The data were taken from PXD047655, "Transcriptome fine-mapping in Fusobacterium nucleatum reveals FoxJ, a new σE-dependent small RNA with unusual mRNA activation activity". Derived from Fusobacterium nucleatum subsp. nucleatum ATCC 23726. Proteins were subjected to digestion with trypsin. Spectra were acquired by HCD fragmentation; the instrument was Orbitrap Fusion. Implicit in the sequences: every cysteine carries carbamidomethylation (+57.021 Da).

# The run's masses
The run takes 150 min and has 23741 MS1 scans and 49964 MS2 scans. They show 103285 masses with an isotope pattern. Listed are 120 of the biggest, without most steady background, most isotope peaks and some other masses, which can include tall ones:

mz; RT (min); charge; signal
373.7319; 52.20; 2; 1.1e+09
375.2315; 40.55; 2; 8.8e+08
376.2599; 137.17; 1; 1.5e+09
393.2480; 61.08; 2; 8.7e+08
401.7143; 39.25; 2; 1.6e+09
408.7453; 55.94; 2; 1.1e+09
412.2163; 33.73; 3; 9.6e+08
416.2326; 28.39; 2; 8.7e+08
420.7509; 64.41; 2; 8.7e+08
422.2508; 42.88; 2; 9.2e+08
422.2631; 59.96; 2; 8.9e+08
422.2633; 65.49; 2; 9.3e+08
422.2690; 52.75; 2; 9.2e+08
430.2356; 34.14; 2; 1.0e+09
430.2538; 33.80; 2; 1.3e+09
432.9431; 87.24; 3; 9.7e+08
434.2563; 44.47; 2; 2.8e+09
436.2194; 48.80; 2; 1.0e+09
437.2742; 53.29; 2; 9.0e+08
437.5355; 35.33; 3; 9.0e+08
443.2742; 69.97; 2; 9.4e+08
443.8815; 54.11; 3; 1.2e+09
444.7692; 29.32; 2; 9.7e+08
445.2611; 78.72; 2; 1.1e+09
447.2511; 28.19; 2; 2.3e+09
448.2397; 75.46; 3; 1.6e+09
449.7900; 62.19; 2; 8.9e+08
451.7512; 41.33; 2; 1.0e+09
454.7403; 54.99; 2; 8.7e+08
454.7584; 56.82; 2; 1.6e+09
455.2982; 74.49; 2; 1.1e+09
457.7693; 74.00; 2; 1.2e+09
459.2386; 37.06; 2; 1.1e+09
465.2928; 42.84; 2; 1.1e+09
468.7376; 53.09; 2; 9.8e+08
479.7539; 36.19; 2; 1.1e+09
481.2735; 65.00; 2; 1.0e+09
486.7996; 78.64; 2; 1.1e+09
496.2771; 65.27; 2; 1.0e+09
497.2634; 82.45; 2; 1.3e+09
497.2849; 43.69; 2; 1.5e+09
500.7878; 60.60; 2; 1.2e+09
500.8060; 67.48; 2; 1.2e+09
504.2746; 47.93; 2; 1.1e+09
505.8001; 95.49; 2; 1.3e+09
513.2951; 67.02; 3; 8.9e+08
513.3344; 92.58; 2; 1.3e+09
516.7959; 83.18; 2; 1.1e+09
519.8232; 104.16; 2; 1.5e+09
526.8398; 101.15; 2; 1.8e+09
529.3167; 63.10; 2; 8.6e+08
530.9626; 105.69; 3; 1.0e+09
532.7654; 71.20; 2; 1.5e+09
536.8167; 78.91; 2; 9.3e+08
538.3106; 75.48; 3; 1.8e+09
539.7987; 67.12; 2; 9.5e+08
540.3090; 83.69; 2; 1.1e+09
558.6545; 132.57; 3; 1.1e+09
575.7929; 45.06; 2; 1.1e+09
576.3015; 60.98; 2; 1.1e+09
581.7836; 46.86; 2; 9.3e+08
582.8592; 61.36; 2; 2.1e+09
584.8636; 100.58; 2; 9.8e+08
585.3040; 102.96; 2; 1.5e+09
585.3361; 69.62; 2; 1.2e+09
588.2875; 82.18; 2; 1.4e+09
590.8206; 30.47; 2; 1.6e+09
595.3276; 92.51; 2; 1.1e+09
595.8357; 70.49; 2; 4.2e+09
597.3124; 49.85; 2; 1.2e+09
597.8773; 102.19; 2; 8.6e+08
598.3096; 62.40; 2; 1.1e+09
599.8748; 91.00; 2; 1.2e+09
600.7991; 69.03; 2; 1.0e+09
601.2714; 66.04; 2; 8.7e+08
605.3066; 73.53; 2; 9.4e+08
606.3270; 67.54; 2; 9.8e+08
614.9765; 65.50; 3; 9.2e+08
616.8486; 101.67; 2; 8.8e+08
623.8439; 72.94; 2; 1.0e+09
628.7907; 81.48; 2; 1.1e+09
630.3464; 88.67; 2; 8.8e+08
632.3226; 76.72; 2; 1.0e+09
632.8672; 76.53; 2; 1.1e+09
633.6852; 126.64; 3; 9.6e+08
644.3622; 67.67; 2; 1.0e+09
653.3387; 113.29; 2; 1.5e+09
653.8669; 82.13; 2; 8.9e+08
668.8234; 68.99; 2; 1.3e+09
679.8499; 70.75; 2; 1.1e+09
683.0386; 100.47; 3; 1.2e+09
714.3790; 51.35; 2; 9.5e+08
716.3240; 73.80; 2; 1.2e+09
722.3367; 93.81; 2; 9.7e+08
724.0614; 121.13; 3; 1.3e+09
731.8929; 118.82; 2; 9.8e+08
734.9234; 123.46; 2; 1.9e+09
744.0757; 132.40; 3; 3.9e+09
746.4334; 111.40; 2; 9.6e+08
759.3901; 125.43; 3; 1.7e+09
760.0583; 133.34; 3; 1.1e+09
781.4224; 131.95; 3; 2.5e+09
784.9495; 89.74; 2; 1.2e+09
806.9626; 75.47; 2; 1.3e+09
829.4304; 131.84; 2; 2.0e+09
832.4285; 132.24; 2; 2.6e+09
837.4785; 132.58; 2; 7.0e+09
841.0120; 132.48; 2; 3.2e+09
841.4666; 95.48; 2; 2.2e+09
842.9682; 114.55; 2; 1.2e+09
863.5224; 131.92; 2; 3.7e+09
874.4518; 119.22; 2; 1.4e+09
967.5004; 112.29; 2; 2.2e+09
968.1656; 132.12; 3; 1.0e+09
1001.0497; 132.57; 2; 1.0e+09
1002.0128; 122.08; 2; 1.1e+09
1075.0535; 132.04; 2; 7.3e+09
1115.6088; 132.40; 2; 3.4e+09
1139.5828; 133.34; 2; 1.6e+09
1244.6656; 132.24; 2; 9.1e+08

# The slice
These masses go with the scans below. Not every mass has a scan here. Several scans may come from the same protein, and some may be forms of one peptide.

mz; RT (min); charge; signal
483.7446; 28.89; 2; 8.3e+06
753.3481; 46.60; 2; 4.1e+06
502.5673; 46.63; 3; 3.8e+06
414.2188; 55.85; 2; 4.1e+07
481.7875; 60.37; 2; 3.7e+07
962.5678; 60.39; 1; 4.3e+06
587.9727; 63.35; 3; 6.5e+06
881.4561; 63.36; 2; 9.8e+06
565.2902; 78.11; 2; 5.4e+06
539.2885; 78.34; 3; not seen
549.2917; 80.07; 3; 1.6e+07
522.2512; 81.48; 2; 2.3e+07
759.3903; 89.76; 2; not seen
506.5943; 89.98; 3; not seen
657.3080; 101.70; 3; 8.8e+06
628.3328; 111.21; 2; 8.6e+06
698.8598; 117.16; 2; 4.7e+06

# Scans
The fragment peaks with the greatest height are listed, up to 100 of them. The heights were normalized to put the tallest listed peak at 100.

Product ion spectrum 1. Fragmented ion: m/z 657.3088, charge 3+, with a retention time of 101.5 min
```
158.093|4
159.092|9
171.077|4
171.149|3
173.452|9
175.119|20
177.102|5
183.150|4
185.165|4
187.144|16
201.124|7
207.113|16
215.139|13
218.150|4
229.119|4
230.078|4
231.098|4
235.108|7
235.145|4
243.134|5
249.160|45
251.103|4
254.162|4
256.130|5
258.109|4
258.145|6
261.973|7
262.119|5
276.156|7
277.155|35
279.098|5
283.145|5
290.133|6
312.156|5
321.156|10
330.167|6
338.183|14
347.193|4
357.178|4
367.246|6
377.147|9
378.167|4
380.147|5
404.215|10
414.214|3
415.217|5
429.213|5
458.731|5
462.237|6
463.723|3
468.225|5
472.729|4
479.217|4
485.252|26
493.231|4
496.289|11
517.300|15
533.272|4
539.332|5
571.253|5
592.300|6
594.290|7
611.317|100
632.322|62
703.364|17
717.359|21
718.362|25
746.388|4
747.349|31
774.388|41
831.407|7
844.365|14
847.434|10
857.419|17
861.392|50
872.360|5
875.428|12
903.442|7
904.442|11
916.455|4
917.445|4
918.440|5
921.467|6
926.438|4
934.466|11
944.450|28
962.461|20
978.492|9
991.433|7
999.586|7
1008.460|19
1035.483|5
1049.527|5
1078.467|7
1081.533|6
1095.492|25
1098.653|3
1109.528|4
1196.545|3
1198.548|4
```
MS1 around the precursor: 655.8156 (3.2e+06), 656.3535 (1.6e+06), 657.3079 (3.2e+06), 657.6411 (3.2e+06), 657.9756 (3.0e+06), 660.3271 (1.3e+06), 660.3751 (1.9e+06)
Peptide matches:
* RPIEDYTSFNDFFYR, 99%
Source protein: a variant or close relative of Phosphatidylserine decarboxylase proenzyme (psd, Q8RGF2)
Assignments:
158.093  y1-NH3+
175.119  y1+
207.113  int(SF-CO)
215.139  int(IE-CO)
230.078  int(ND)
235.108  int(SF)
243.134  int(IE)
251.103  int(DY-CO)
254.162  b2+
262.119  int(FN)
279.098  int(DY)
321.156  y2-NH3+
338.183  y2+
367.246  b3+
377.147  int(FND)
380.147  int(DYT)
429.213  b7-H2O++
468.225  y3-NH3+
472.729  b8-H2O++
485.252  y3+
496.289  b4+
594.290  b5-NH3+
611.317  b5+
632.322  y4+
747.349  y5+
844.365  y6-NH3+
847.434  a7+
857.419  b7-H2O+
861.392  y6+
875.428  b7+
934.466  a8+
944.450  b8-H2O+
962.461  b8+
991.433  y7-NH3+
1008.460  y7+
1078.467  y8-NH3+
1081.533  a9+
1095.492  y8+
1109.528  b9+
1196.545  y9+

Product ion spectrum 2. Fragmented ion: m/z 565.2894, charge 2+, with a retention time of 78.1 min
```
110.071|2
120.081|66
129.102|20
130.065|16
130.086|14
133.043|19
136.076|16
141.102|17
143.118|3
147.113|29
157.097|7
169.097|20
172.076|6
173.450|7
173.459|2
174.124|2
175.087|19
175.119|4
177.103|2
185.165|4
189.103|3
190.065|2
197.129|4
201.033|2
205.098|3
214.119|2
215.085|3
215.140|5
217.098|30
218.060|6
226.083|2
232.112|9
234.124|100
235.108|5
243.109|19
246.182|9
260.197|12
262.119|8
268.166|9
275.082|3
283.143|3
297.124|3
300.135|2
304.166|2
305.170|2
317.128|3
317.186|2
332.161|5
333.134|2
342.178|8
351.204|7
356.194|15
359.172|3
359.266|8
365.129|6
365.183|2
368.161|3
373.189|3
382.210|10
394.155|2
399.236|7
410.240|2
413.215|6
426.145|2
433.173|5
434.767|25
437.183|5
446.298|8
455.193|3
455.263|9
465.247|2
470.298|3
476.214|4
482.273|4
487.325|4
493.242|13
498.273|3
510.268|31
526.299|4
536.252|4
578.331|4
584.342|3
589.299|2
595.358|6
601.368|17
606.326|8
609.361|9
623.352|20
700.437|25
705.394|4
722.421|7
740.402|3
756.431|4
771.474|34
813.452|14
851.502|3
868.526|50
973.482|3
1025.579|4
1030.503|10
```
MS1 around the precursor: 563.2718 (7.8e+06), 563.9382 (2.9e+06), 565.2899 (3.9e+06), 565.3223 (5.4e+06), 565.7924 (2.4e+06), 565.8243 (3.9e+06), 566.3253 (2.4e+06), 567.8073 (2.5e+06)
Peptide matches:
* VGCGFYSVIK, 99%
Source protein: Glutamyl-tRNA reductase (hemA, D5RAQ4)
Assignments:
120.081  immonium F
129.102  a2+
130.086  y1-NH3+
133.043  immonium C(cam)
136.076  immonium Y
147.113  y1+
157.097  b2+
260.197  y2+
275.082  int(GCG)
317.128  b3+
359.266  y3+
365.129  int(CGF)
368.161  int(GFY)
446.298  y4+
455.193  int(GFYS)
609.361  y5+
756.431  y6+
813.452  y7+
973.482  y8+
1030.503  y9+
Likely interfering peptide: NFPAVNQIVK (2+), giving y2+ 246.182, b2+ 262.119, b3+ 359.172, y4+ 487.325, y5+ 601.368, y6+ 700.437, y7+ 771.474, y8+ 868.526

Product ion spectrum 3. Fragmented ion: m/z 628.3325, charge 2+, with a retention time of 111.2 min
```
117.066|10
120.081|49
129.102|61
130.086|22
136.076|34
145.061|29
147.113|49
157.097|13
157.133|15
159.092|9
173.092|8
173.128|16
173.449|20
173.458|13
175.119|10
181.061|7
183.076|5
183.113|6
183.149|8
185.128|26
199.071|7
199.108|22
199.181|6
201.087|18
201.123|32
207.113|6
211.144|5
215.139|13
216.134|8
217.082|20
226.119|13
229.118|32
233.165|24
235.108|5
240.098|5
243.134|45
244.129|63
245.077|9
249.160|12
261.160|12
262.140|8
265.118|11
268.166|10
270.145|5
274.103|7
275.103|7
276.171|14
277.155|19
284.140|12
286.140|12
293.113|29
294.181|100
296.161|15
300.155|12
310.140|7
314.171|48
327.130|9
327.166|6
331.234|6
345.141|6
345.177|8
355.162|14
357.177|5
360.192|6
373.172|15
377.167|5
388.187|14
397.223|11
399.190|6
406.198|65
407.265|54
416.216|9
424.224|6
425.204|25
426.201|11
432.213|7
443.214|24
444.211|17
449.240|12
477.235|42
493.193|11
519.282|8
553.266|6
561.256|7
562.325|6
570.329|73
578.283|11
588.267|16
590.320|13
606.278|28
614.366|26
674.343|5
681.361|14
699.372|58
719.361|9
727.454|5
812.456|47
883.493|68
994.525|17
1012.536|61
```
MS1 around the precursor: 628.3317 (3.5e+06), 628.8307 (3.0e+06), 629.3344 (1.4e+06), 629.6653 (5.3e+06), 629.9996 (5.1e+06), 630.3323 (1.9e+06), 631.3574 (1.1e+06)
Peptide matches:
* SGVEAIEYLFK, 99%
Source protein: Glutamyl-tRNA reductase (hemA, D5RAQ4)
Assignments:
117.066  a2+
120.081  immonium F
129.102  y1-H2O+
130.086  y1-NH3+
136.076  immonium Y
145.061  b2+
147.113  y1+
157.097  int(GV)
157.133  int(AI-CO)
173.092  int(EA-CO)
183.076  int(EA-H2O)
185.128  int(AI)
201.087  int(EA)
201.123  int(VE-CO)
215.139  int(IE-CO)
216.134  a3+
226.119  b3-H2O+
229.118  int(VE)
233.165  int(LF-CO)
243.134  int(IE)
244.129  b3+
261.160  int(LF)
265.118  int(EY-CO)
275.103  int(EY-H2O)
276.171  y2-H2O+
277.155  y2-NH3+
286.140  int(GVE)
293.113  int(EY)
294.181  y2+
296.161  int(EAI-H2O)
300.155  int(VEA)
314.171  int(EAI)
345.177  a4+
355.162  b4-H2O+
357.177  int(GVEA)
373.172  b4+
388.187  int(IEY-H2O)
406.198  int(IEY)
407.265  y3+
416.216  a5+
424.224  int(YLF)
426.201  b5-H2O+
443.214  int(EAIE)
444.211  b5+
477.235  int(AIEY)
519.282  int(IEYL)
553.266  int(EYLF)
570.329  y4+
681.361  y5-H2O+
699.372  y5+
812.456  y6+
883.493  y7+
994.525  y8-H2O+
1012.536  y8+

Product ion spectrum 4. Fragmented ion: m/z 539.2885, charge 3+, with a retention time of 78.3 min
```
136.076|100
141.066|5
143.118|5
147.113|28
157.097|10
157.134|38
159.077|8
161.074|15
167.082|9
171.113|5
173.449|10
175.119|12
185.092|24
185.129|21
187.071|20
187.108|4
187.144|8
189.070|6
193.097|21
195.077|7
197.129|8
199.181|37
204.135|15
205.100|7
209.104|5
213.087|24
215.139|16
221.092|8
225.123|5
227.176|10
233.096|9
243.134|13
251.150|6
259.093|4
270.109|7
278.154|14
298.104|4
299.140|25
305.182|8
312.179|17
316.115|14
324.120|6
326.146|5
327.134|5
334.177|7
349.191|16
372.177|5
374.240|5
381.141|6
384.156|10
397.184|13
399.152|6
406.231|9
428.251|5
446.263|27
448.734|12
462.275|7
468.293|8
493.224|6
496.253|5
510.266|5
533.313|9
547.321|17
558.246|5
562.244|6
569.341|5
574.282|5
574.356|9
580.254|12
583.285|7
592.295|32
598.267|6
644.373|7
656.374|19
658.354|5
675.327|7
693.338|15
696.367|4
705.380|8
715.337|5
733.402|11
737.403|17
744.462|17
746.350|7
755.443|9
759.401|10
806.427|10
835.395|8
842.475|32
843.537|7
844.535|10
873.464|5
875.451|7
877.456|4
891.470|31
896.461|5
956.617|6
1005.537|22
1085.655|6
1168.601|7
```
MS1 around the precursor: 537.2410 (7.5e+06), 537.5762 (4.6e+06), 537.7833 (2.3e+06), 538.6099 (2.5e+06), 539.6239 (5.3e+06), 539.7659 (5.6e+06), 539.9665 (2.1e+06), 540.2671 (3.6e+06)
Peptide matches:
* ILGYYYSVSTHAIK with an M+1 precursor, 98%
Source protein: Phosphatidylserine decarboxylase proenzyme (psd, Q8RGF2)
Assignments:
136.076  immonium Y
147.113  y1+
199.181  a2+
227.176  b2+
326.146  int(STH)
334.177  int(LGY)
384.156  int(GYY)
397.184  int(STHA)
468.293  y4+
569.341  y5+
656.374  y6+
755.443  y7+
842.475  y8+
1005.537  y9+
1168.601  y10+
Likely interfering peptide: EMIHSIVTLGETSAK (3+), giving y3+ 305.182, y4+ 406.231, y6+ 592.295, b5+ 598.267, y7+ 705.380, y8+ 806.427

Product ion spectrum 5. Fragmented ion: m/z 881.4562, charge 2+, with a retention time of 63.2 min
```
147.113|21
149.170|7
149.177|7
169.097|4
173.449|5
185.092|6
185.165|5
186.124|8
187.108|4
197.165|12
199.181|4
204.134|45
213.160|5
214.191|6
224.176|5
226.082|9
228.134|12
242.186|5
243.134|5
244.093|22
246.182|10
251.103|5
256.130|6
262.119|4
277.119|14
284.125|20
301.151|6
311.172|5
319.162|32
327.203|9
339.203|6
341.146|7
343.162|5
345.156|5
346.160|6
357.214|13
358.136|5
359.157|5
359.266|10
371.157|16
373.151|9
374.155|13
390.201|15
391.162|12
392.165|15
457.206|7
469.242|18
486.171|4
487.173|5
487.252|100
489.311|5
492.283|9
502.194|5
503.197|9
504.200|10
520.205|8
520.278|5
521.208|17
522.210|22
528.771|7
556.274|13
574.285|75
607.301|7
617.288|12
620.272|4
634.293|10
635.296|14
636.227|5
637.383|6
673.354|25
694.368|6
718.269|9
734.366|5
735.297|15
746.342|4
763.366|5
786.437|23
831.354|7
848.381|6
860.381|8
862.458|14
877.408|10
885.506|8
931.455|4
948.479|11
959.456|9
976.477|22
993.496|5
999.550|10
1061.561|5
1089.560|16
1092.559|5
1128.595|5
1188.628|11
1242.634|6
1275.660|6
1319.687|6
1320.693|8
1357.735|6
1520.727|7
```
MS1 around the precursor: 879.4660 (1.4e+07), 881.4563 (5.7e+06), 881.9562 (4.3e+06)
Peptide matches:
* KIDYNENVIVSPADGK, 99%
Source protein: Phosphatidylserine decarboxylase proenzyme (psd, Q8RGF2)
Assignments:
147.113  y1+
169.097  int(PA)
185.092  int(SP)
185.165  int(VI-CO)
186.124  y2-H2O+
187.108  y2-NH3+
204.134  y2+
213.160  int(VI)
214.191  a2+
224.176  b2-H2O+
226.082  int(NE-H2O)
242.186  b2+
244.093  int(NE)
256.130  int(SPA)
284.125  int(PAD)
301.151  y3-H2O+
319.162  y3+
327.203  int(NVI)
339.203  b3-H2O+
341.146  int(PADG)
343.162  int(ENV)
357.214  b3+
358.136  int(NEN)
371.157  int(SPAD)
390.201  y4+
457.206  int(NENV)
469.242  y5-H2O+
487.252  y5+
492.283  a4+
520.278  b4+
556.274  y6-H2O+
574.285  y6+
617.288  b5-NH3+
673.354  y7+
746.342  b6-NH3+
763.366  b6+
786.437  y8+
860.381  b7-NH3+
877.408  b7+
885.506  y9+
948.479  a8+
959.456  b8-NH3+
976.477  b8+
999.550  y10+
1061.561  a9+
1089.560  b9+
1128.595  y11+
1188.628  b10+
1242.634  y12+
1275.660  b11+
1520.727  y14+

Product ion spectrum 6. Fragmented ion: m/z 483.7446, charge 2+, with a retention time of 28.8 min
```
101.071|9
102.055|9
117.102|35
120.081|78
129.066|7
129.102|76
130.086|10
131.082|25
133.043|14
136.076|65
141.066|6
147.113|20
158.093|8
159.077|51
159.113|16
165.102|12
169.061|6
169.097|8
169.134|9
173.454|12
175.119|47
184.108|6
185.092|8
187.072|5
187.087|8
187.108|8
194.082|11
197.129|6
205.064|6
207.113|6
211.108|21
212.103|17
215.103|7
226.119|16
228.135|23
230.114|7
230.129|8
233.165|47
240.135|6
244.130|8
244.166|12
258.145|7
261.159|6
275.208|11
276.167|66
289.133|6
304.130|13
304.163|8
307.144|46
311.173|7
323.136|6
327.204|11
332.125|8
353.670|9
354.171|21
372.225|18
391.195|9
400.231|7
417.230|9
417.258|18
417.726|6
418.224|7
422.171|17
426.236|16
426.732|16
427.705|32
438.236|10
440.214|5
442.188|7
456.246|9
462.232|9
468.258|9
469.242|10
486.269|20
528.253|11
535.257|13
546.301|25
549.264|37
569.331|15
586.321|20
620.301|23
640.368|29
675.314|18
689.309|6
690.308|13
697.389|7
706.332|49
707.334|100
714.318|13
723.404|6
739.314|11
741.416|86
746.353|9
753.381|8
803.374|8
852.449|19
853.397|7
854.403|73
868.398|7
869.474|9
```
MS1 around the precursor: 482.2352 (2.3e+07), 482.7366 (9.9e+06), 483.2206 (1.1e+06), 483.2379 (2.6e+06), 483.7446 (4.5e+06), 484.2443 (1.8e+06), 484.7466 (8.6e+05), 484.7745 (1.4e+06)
Peptide matches:
* IFCENKR, 95%
Source protein: Phosphatidylserine decarboxylase proenzyme (psd, Q8RGF2)
Assignments:
102.055  immonium E
120.081  immonium F
133.043  immonium C(cam)
158.093  y1-NH3+
175.119  y1+
233.165  a2+
261.159  b2+
353.670  y5++
400.231  y3-NH3+
417.258  y3+
546.301  y4+
689.309  y5-NH3+
706.332  y5+
853.397  y6+
Likely interfering peptide: TGAGM[Oxidation]LDCK (2+), giving y1+ 147.113, b2+ 159.077, b3+ 230.114, y2+ 307.144, y3+ 422.171, y4+ 535.257, y6+ 739.314

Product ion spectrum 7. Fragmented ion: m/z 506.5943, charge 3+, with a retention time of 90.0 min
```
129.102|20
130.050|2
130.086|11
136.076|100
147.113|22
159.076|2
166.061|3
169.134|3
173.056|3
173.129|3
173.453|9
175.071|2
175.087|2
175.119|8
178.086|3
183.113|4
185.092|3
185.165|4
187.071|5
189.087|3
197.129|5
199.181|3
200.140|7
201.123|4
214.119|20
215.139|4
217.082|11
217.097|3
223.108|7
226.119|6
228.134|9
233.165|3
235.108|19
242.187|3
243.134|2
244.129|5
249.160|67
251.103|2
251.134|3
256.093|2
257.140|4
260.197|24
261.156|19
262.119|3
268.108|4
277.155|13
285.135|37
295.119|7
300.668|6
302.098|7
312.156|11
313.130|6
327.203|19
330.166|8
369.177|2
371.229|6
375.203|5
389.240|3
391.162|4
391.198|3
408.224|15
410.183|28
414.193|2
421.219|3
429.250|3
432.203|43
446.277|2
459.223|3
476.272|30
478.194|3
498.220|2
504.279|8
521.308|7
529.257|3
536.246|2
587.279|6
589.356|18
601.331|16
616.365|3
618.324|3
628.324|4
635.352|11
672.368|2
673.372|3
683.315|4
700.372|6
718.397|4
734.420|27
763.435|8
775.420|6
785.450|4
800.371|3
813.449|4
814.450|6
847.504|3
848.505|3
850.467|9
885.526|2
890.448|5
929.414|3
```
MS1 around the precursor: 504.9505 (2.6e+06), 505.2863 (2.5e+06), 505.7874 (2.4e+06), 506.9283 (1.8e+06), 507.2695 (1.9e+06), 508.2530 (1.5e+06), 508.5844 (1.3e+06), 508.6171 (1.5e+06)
Peptide matches:
* FHFPVDGEISEIK, 99%
Source protein: Phosphatidylserine decarboxylase proenzyme (psd, Q8RGF2)
Assignments:
129.102  y1-H2O+
130.086  y1-NH3+
147.113  y1+
242.187  y2-H2O+
257.140  a2+
260.197  y2+
285.135  b2+
302.098  int(DGE)
312.156  int(PVD)
330.166  int(EIS)
369.177  int(PVDG)
371.229  y3-H2O+
389.240  y3+
414.193  b3-H2O+
432.203  b3+
459.223  int(FPVD)
476.272  y4+
498.220  int(PVDGE)
529.257  b4+
589.356  y5+
628.324  b5+
718.397  y6+
775.420  y7+
800.371  b7+
890.448  y8+
929.414  b8+
Likely interfering peptide: YIVNLFNK (2+), giving y2+ 261.156, b2+ 277.155, y3+ 408.224, y4+ 521.308, y5+ 635.352, y6+ 734.420, y7+ 847.504

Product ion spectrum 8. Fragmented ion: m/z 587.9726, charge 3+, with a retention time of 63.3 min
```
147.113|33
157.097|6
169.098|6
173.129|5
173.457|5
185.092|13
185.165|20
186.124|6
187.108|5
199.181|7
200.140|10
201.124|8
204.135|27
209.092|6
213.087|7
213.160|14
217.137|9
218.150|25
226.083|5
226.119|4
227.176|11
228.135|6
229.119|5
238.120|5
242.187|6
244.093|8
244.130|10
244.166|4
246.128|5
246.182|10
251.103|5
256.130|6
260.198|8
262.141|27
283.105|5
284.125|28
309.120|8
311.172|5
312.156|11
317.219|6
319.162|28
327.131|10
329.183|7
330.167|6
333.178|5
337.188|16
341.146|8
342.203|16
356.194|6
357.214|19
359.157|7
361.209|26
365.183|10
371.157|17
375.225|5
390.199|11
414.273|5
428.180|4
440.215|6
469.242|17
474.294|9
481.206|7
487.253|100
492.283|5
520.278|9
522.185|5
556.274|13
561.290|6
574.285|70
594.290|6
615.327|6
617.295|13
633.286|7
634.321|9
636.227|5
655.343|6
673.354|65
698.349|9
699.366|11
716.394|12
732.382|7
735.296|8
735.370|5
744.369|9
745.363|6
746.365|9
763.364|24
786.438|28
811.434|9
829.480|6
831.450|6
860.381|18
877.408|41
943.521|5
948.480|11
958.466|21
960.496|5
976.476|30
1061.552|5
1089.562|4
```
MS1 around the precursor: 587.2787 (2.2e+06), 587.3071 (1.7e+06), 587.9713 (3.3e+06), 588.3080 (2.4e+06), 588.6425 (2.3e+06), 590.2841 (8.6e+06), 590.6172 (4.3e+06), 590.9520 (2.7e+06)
The same neutral mass as scan 5, in a different charge state and at about the same time. Shared peaks include that scan's y1+, y2+, y3+, y4+, y5+, y6+, y7+ and y8+.
Peptide matches:
* KIDYNENVIVSPADGK, 99%
Source protein: Phosphatidylserine decarboxylase proenzyme (psd, Q8RGF2)
Assignments:
147.113  y1+
157.097  int(SP-CO)
169.098  int(PA)
185.092  int(SP)
185.165  int(VI-CO)
186.124  y2-H2O+
187.108  y2-NH3+
201.124  int(ID-CO)
204.135  y2+
213.160  int(VI)
226.083  int(NE-H2O)
229.119  int(ID)
238.120  int(SPA-H2O)
242.187  b2+
244.093  int(NE)
244.130  y5++
256.130  int(SPA)
284.125  int(PAD)
319.162  y3+
341.146  int(PADG)
357.214  b3+
371.157  int(SPAD)
390.199  y4+
469.242  y5-H2O+
487.253  y5+
492.283  a4+
520.278  b4+
522.185  int(DYNE)
556.274  y6-H2O+
574.285  y6+
617.295  b5-NH3+
634.321  b5+
655.343  y7-H2O+
673.354  y7+
735.370  a6+
763.364  b6+
786.438  y8+
860.381  b7-NH3+
877.408  b7+
948.480  a8+
958.466  b8-H2O+
976.476  b8+
1089.562  b9+
Likely interfering peptide: ETNLQNIVDK (2+), giving y2+ 262.141, y3+ 361.209, y4+ 474.294, y6+ 716.394, y7+ 829.480, y8+ 943.521

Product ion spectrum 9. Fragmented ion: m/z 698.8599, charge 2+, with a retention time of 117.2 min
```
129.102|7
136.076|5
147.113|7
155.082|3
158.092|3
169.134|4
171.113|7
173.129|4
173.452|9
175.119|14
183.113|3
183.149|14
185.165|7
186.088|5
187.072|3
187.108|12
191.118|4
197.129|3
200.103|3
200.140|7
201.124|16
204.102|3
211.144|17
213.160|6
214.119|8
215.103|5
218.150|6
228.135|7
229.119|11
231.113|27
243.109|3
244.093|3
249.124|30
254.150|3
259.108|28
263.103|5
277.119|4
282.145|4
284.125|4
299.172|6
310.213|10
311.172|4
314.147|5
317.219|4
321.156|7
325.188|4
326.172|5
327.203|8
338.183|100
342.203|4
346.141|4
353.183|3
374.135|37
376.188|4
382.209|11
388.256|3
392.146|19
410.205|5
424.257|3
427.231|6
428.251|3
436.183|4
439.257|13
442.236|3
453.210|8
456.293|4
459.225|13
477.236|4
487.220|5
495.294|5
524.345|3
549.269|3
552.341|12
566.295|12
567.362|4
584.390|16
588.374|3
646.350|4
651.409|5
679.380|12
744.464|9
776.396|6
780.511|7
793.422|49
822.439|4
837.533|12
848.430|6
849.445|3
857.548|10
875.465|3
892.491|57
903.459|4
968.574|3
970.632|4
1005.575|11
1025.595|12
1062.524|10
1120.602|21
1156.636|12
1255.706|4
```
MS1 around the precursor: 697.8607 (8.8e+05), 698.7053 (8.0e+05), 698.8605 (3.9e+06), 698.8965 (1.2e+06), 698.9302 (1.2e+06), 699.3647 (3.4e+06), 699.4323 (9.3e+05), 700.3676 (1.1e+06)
Peptide matches:
* EFDIVNIIDYR, 99%
Source protein: Glutamyl-tRNA reductase (hemA, D5RAQ4)
Assignments:
136.076  immonium Y
158.092  y1-NH3+
175.119  y1+
185.165  int(IV-CO)
200.140  int(NI-CO)
201.124  int(DI-CO)
213.160  int(IV)
214.119  int(VN)
228.135  int(NI)
229.119  int(DI)
249.124  a2+
259.108  b2-H2O+
263.103  int(FD)
277.119  b2+
321.156  y2-NH3+
327.203  int(IVN)
338.183  y2+
342.203  int(IID)
374.135  b3-H2O+
376.188  int(FDI)
392.146  b3+
436.183  y3-NH3+
453.210  y3+
487.220  b4-H2O+
549.269  y4-NH3+
566.295  y4+
679.380  y5+
776.396  y6-NH3+
793.422  y6+
875.465  y7-NH3+
892.491  y7+
1005.575  y8+
1120.602  y9+

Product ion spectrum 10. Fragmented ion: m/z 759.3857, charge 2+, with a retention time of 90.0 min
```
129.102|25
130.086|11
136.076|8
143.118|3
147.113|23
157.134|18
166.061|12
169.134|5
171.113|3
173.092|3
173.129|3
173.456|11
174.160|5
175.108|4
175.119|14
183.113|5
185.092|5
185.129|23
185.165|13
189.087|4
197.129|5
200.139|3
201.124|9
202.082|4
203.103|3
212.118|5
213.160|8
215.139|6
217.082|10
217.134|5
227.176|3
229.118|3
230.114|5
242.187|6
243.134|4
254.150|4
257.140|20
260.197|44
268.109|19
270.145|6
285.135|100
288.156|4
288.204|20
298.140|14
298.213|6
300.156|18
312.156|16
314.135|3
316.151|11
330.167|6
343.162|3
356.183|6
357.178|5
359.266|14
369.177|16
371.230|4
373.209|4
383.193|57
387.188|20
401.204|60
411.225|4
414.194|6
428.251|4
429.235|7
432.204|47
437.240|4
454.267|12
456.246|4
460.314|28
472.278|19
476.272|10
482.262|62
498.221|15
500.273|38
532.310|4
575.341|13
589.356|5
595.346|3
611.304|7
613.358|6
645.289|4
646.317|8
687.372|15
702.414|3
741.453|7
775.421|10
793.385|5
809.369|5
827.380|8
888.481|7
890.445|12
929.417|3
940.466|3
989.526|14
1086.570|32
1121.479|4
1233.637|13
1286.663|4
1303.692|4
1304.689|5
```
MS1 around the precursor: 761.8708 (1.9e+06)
The same neutral mass as scan 7, at another charge and at about the same time. The peaks in common include that scan's b3+, b8+, y1+, y2+, y4+, y5+, y7+ and y8+.
Peptide matches:
* FHFPVDGEISEIK, 99%
Source protein: Phosphatidylserine decarboxylase proenzyme (psd, Q8RGF2)
Assignments:
129.102  y1-H2O+
130.086  y1-NH3+
147.113  y1+
242.187  y2-H2O+
257.140  a2+
260.197  y2+
285.135  b2+
300.156  int(GEI)
312.156  int(PVD)
330.167  int(EIS)
369.177  int(PVDG)
371.230  y3-H2O+
387.188  int(GEIS)
414.194  b3-H2O+
432.204  b3+
476.272  y4+
498.221  int(PVDGE)
589.356  y5+
611.304  int(PVDGEI)
775.421  y7+
890.445  y8+
929.417  b8+
989.526  y9+
1086.570  y10+
1233.637  y11+

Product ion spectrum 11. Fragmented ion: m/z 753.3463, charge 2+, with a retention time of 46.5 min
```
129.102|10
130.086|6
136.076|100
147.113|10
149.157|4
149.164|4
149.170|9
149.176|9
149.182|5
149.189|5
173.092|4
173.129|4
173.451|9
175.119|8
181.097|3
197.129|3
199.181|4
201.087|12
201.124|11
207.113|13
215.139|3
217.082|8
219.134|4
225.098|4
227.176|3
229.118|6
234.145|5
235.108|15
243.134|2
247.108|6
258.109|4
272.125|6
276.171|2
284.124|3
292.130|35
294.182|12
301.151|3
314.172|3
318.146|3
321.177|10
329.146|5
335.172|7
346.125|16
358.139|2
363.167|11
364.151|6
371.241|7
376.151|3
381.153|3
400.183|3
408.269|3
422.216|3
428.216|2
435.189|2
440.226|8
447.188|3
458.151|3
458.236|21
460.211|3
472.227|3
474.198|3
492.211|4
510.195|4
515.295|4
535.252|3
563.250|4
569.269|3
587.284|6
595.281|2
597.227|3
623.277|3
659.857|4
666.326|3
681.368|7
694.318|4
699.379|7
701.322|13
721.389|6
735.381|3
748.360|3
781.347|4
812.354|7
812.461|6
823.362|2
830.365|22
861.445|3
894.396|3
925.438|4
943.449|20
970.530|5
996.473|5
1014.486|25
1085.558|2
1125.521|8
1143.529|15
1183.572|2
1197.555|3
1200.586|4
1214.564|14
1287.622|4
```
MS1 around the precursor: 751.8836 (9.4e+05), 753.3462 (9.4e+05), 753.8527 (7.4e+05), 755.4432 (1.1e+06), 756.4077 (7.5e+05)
Peptide matches:
* GAYAEALENEHSSK, 99%
Source protein: Glutamyl-tRNA reductase (hemA, D5RAQ4)
Assignments:
129.102  y1-H2O+
130.086  y1-NH3+
136.076  immonium Y
147.113  y1+
173.092  int(AE-CO)
201.087  int(AE)
207.113  int(AY-CO)
215.139  int(LE-CO)
225.098  int(HS)
234.145  y2+
235.108  int(AY)
243.134  int(LE)
272.125  int(AEA)
292.130  b3+
314.172  int(EAL)
321.177  y3+
335.172  a4+
363.167  b4+
364.151  int(YAE)
381.153  int(NEH)
428.216  int(ALEN)
435.189  int(AYAE)
440.226  y4-H2O+
458.236  y4+
472.227  y8++
474.198  b5-H2O+
492.211  b5+
510.195  int(ENEH)
535.252  a6+
563.250  b6+
569.269  y5-H2O+
587.284  y5+
701.322  y6+
812.354  y7-H2O+
830.365  y7+
925.438  y8-H2O+
943.449  y8+
996.473  y9-H2O+
1014.486  y9+
1125.521  y10-H2O+
1143.529  y10+
1214.564  y11+

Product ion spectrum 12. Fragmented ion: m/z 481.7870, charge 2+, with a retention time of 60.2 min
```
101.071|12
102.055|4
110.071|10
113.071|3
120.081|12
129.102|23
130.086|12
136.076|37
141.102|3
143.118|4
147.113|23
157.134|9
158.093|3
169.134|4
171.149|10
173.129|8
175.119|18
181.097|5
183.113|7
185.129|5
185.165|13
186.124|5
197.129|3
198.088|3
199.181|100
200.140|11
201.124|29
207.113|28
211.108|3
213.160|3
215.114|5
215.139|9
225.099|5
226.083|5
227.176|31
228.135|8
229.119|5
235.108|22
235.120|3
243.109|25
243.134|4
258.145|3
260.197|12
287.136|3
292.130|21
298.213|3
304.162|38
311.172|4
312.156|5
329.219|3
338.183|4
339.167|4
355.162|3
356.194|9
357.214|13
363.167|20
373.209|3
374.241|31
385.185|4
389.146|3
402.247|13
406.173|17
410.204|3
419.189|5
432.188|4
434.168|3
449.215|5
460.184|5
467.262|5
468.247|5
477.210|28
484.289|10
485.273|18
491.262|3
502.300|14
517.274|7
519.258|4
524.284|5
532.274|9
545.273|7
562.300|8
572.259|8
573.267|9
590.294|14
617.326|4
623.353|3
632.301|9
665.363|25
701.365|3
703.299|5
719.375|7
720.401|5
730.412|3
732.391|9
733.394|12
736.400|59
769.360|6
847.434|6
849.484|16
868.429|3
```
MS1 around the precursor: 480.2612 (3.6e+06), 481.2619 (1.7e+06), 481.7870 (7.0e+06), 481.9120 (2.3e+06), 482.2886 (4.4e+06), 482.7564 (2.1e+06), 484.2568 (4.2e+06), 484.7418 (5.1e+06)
Peptide matches:
* ILAYQNIK, 99%
Source protein: Phosphatidylserine decarboxylase proenzyme (psd, Q8RGF2)
Assignments:
101.071  immonium Q
129.102  y1-H2O+
130.086  y1-NH3+
136.076  immonium Y
147.113  y1+
199.181  a2+
227.176  b2+
260.197  y2+
298.213  b3+
356.194  int(QNI)
357.214  y3-NH3+
363.167  int(AYQ)
374.241  y3+
406.173  int(YQN)
477.210  int(AYQN)
484.289  y4-H2O+
485.273  y4-NH3+
502.300  y4+
519.258  int(YQNI)
665.363  y5+
719.375  y6-NH3+
736.400  y6+
849.484  y7+

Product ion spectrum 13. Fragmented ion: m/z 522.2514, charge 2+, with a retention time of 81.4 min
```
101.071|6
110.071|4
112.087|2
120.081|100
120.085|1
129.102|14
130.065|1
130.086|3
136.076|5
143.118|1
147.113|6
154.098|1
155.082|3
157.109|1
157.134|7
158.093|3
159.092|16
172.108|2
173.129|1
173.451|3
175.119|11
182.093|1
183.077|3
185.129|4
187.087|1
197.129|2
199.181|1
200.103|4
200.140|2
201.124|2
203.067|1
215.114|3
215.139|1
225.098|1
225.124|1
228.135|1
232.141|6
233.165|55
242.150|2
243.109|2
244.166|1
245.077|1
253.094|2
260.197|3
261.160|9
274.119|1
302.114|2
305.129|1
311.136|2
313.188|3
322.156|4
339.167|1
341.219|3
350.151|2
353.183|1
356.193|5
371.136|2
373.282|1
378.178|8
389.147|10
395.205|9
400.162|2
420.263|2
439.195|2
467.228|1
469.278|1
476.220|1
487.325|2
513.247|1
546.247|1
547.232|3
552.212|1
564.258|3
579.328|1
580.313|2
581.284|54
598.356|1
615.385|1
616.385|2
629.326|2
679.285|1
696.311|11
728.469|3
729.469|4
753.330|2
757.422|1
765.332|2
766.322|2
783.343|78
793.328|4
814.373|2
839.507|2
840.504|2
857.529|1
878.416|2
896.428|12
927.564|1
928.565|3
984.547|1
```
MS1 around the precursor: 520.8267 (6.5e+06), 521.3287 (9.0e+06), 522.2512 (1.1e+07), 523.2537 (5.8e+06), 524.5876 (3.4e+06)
Peptide matches:
* FLSDWYGR, 99%
Source protein: Phosphatidylserine decarboxylase proenzyme (psd, Q8RGF2)
Assignments:
112.087  immonium R-NH3
120.081  immonium F
136.076  immonium Y
157.109  y1-H2O+
158.093  y1-NH3+
159.092  immonium W
173.129  int(LS-CO)
175.119  y1+
201.124  int(LS)
203.067  int(SD)
215.114  y2-NH3+
232.141  y2+
233.165  a2+
261.160  b2+
274.119  int(DW-CO)
302.114  int(DW)
322.156  int(WY-CO)
350.151  int(WY)
371.136  int(SDW-H2O)
378.178  y3-NH3+
389.147  int(SDW)
395.205  y3+
513.247  parent-H2O++
552.212  int(SDWY)
564.258  y4-NH3+
581.284  y4+
679.285  y5-NH3+
696.311  y5+
765.332  y6-H2O+
766.322  y6-NH3+
783.343  y6+
878.416  y7-H2O+
896.428  y7+
Likely interfering peptide: IAQLQNLIK (2+), giving y1+ 147.113, b2+ 185.129, y2+ 260.197, b3+ 313.188, y3+ 373.282, y4+ 487.325, y5+ 615.385, y6+ 728.469, y8+ 927.564

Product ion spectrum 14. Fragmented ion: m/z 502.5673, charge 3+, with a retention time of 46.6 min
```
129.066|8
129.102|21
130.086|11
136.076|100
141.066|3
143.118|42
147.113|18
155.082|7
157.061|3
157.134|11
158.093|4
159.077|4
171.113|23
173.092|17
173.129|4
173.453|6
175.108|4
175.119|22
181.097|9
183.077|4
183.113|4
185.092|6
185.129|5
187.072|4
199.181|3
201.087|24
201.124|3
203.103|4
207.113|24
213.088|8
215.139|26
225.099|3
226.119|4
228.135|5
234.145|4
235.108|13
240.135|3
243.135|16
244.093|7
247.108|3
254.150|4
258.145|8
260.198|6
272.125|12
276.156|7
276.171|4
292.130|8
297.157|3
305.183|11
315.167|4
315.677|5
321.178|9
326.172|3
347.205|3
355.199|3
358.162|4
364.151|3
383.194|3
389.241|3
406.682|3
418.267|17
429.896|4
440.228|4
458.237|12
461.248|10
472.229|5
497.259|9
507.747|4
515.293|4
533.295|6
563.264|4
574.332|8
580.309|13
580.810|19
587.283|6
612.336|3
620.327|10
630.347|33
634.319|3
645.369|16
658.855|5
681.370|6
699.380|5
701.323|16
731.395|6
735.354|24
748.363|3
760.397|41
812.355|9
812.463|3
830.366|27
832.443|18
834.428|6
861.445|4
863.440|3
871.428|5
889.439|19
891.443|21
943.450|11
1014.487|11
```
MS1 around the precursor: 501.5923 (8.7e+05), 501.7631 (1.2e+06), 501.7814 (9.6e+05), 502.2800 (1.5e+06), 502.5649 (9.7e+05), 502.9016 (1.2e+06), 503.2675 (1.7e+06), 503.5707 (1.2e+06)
Same neutral mass as scan 11, in a different charge state and at about the same time. Shared peaks include scan 11's y3+, y4+, y5+, y6+, y7+, y8+, y8++ and y9+.
Peptide matches:
* GAYAEALENEHSSK, 99%
Source protein: Glutamyl-tRNA reductase (hemA, D5RAQ4)
Assignments:
129.066  b2+
129.102  y1-H2O+
130.086  y1-NH3+
136.076  immonium Y
147.113  y1+
234.145  y2+
272.125  int(AEA)
292.130  b3+
321.178  y3+
364.151  int(YAE)
406.682  y7-H2O++
440.228  y4-H2O+
458.237  y4+
472.229  y8++
507.747  y9++
563.264  y10-H2O++
587.283  y5+
701.323  y6+
812.355  y7-H2O+
830.366  y7+
943.450  y8+
1014.487  y9+

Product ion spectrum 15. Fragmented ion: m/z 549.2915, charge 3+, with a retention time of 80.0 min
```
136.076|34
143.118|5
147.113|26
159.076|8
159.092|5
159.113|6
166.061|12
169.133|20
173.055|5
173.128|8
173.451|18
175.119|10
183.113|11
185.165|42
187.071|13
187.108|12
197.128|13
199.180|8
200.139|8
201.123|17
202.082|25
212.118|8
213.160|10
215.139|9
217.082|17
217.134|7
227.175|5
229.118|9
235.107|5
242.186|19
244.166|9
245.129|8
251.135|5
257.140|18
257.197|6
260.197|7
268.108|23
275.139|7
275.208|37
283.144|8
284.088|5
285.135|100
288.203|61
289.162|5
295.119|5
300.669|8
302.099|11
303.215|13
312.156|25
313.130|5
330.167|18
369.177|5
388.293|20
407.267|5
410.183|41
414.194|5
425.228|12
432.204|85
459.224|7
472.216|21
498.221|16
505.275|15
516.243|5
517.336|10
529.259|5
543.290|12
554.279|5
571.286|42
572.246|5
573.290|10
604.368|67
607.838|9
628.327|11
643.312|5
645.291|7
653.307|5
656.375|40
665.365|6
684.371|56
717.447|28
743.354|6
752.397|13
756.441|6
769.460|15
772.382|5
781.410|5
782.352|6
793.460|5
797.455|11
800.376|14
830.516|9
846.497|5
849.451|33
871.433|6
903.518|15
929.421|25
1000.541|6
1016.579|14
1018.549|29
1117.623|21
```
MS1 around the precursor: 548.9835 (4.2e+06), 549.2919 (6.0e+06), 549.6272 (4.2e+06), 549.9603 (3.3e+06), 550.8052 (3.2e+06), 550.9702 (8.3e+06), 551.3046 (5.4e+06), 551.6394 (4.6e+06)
Against scan 7, the neutral mass is about 128.09 Da heavier. Recurring here: that scan's b2+, b3+, b4+, b5+, b7+, b8+ and y1+. Shifted by that mass: that scan's y2+ to 388.293 (y3+ here), y3+ to 517.336 (y4+ here), y4+ to 604.368 (y5+ here), y5+ to 717.447 (y6+ here), y6+ to 846.497 (y7+ here).
Peptide matches:
* FHFPVDGEISEIKK, 99%
Source protein: Phosphatidylserine decarboxylase proenzyme (psd, Q8RGF2)
Assignments:
147.113  y1+
257.140  a2+
257.197  y2-H2O+
275.208  y2+
284.088  int(DGE-H2O)
285.135  b2+
302.099  int(DGE)
312.156  int(PVD)
330.167  int(EIS)
369.177  int(PVDG)
388.293  y3+
414.194  b3-H2O+
432.204  b3+
459.224  int(FPVD)
498.221  int(PVDGE)
517.336  y4+
529.259  b4+
543.290  parent-H2O+++
604.368  y5+
607.838  y11++
628.327  b5+
717.447  y6+
743.354  b6+
772.382  a7+
800.376  b7+
846.497  y7+
903.518  y8+
929.421  b8+
1000.541  y9-H2O+
1018.549  y9+
1117.623  y10+

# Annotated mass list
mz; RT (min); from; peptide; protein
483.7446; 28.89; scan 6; IFCENKR; psd
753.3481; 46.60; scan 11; GAYAEALENEHSSK; hemA
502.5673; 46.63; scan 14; GAYAEALENEHSSK; hemA
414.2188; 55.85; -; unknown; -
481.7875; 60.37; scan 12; ILAYQNIK; psd
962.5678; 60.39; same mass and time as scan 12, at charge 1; ILAYQNIK; psd
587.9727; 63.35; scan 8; KIDYNENVIVSPADGK; psd
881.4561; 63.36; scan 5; KIDYNENVIVSPADGK; psd
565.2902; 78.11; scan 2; VGCGFYSVIK; hemA
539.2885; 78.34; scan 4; ILGYYYSVSTHAIK with an M+1 precursor; psd
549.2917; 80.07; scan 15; FHFPVDGEISEIKK; psd
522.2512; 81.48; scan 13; FLSDWYGR; psd
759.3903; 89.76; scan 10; FHFPVDGEISEIK; psd
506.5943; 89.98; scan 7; FHFPVDGEISEIK; psd
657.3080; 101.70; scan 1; RPIEDYTSFNDFFYR; a variant or close relative of psd
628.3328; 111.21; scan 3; SGVEAIEYLFK; hemA
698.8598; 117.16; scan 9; EFDIVNIIDYR; hemA

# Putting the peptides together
- Scans 1, 4, 5, 6, 7, 8, 10, 12, 13 and 15: 8 peptides of Phosphatidylserine decarboxylase proenzyme (psd, Q8RGF2) or of its close relatives.
- Scans 2, 3, 9, 11 and 14: 4 peptides of Glutamyl-tRNA reductase (hemA, D5RAQ4). These scans cover residues 82-102, 113-126 and 215-225 of its 329 residues.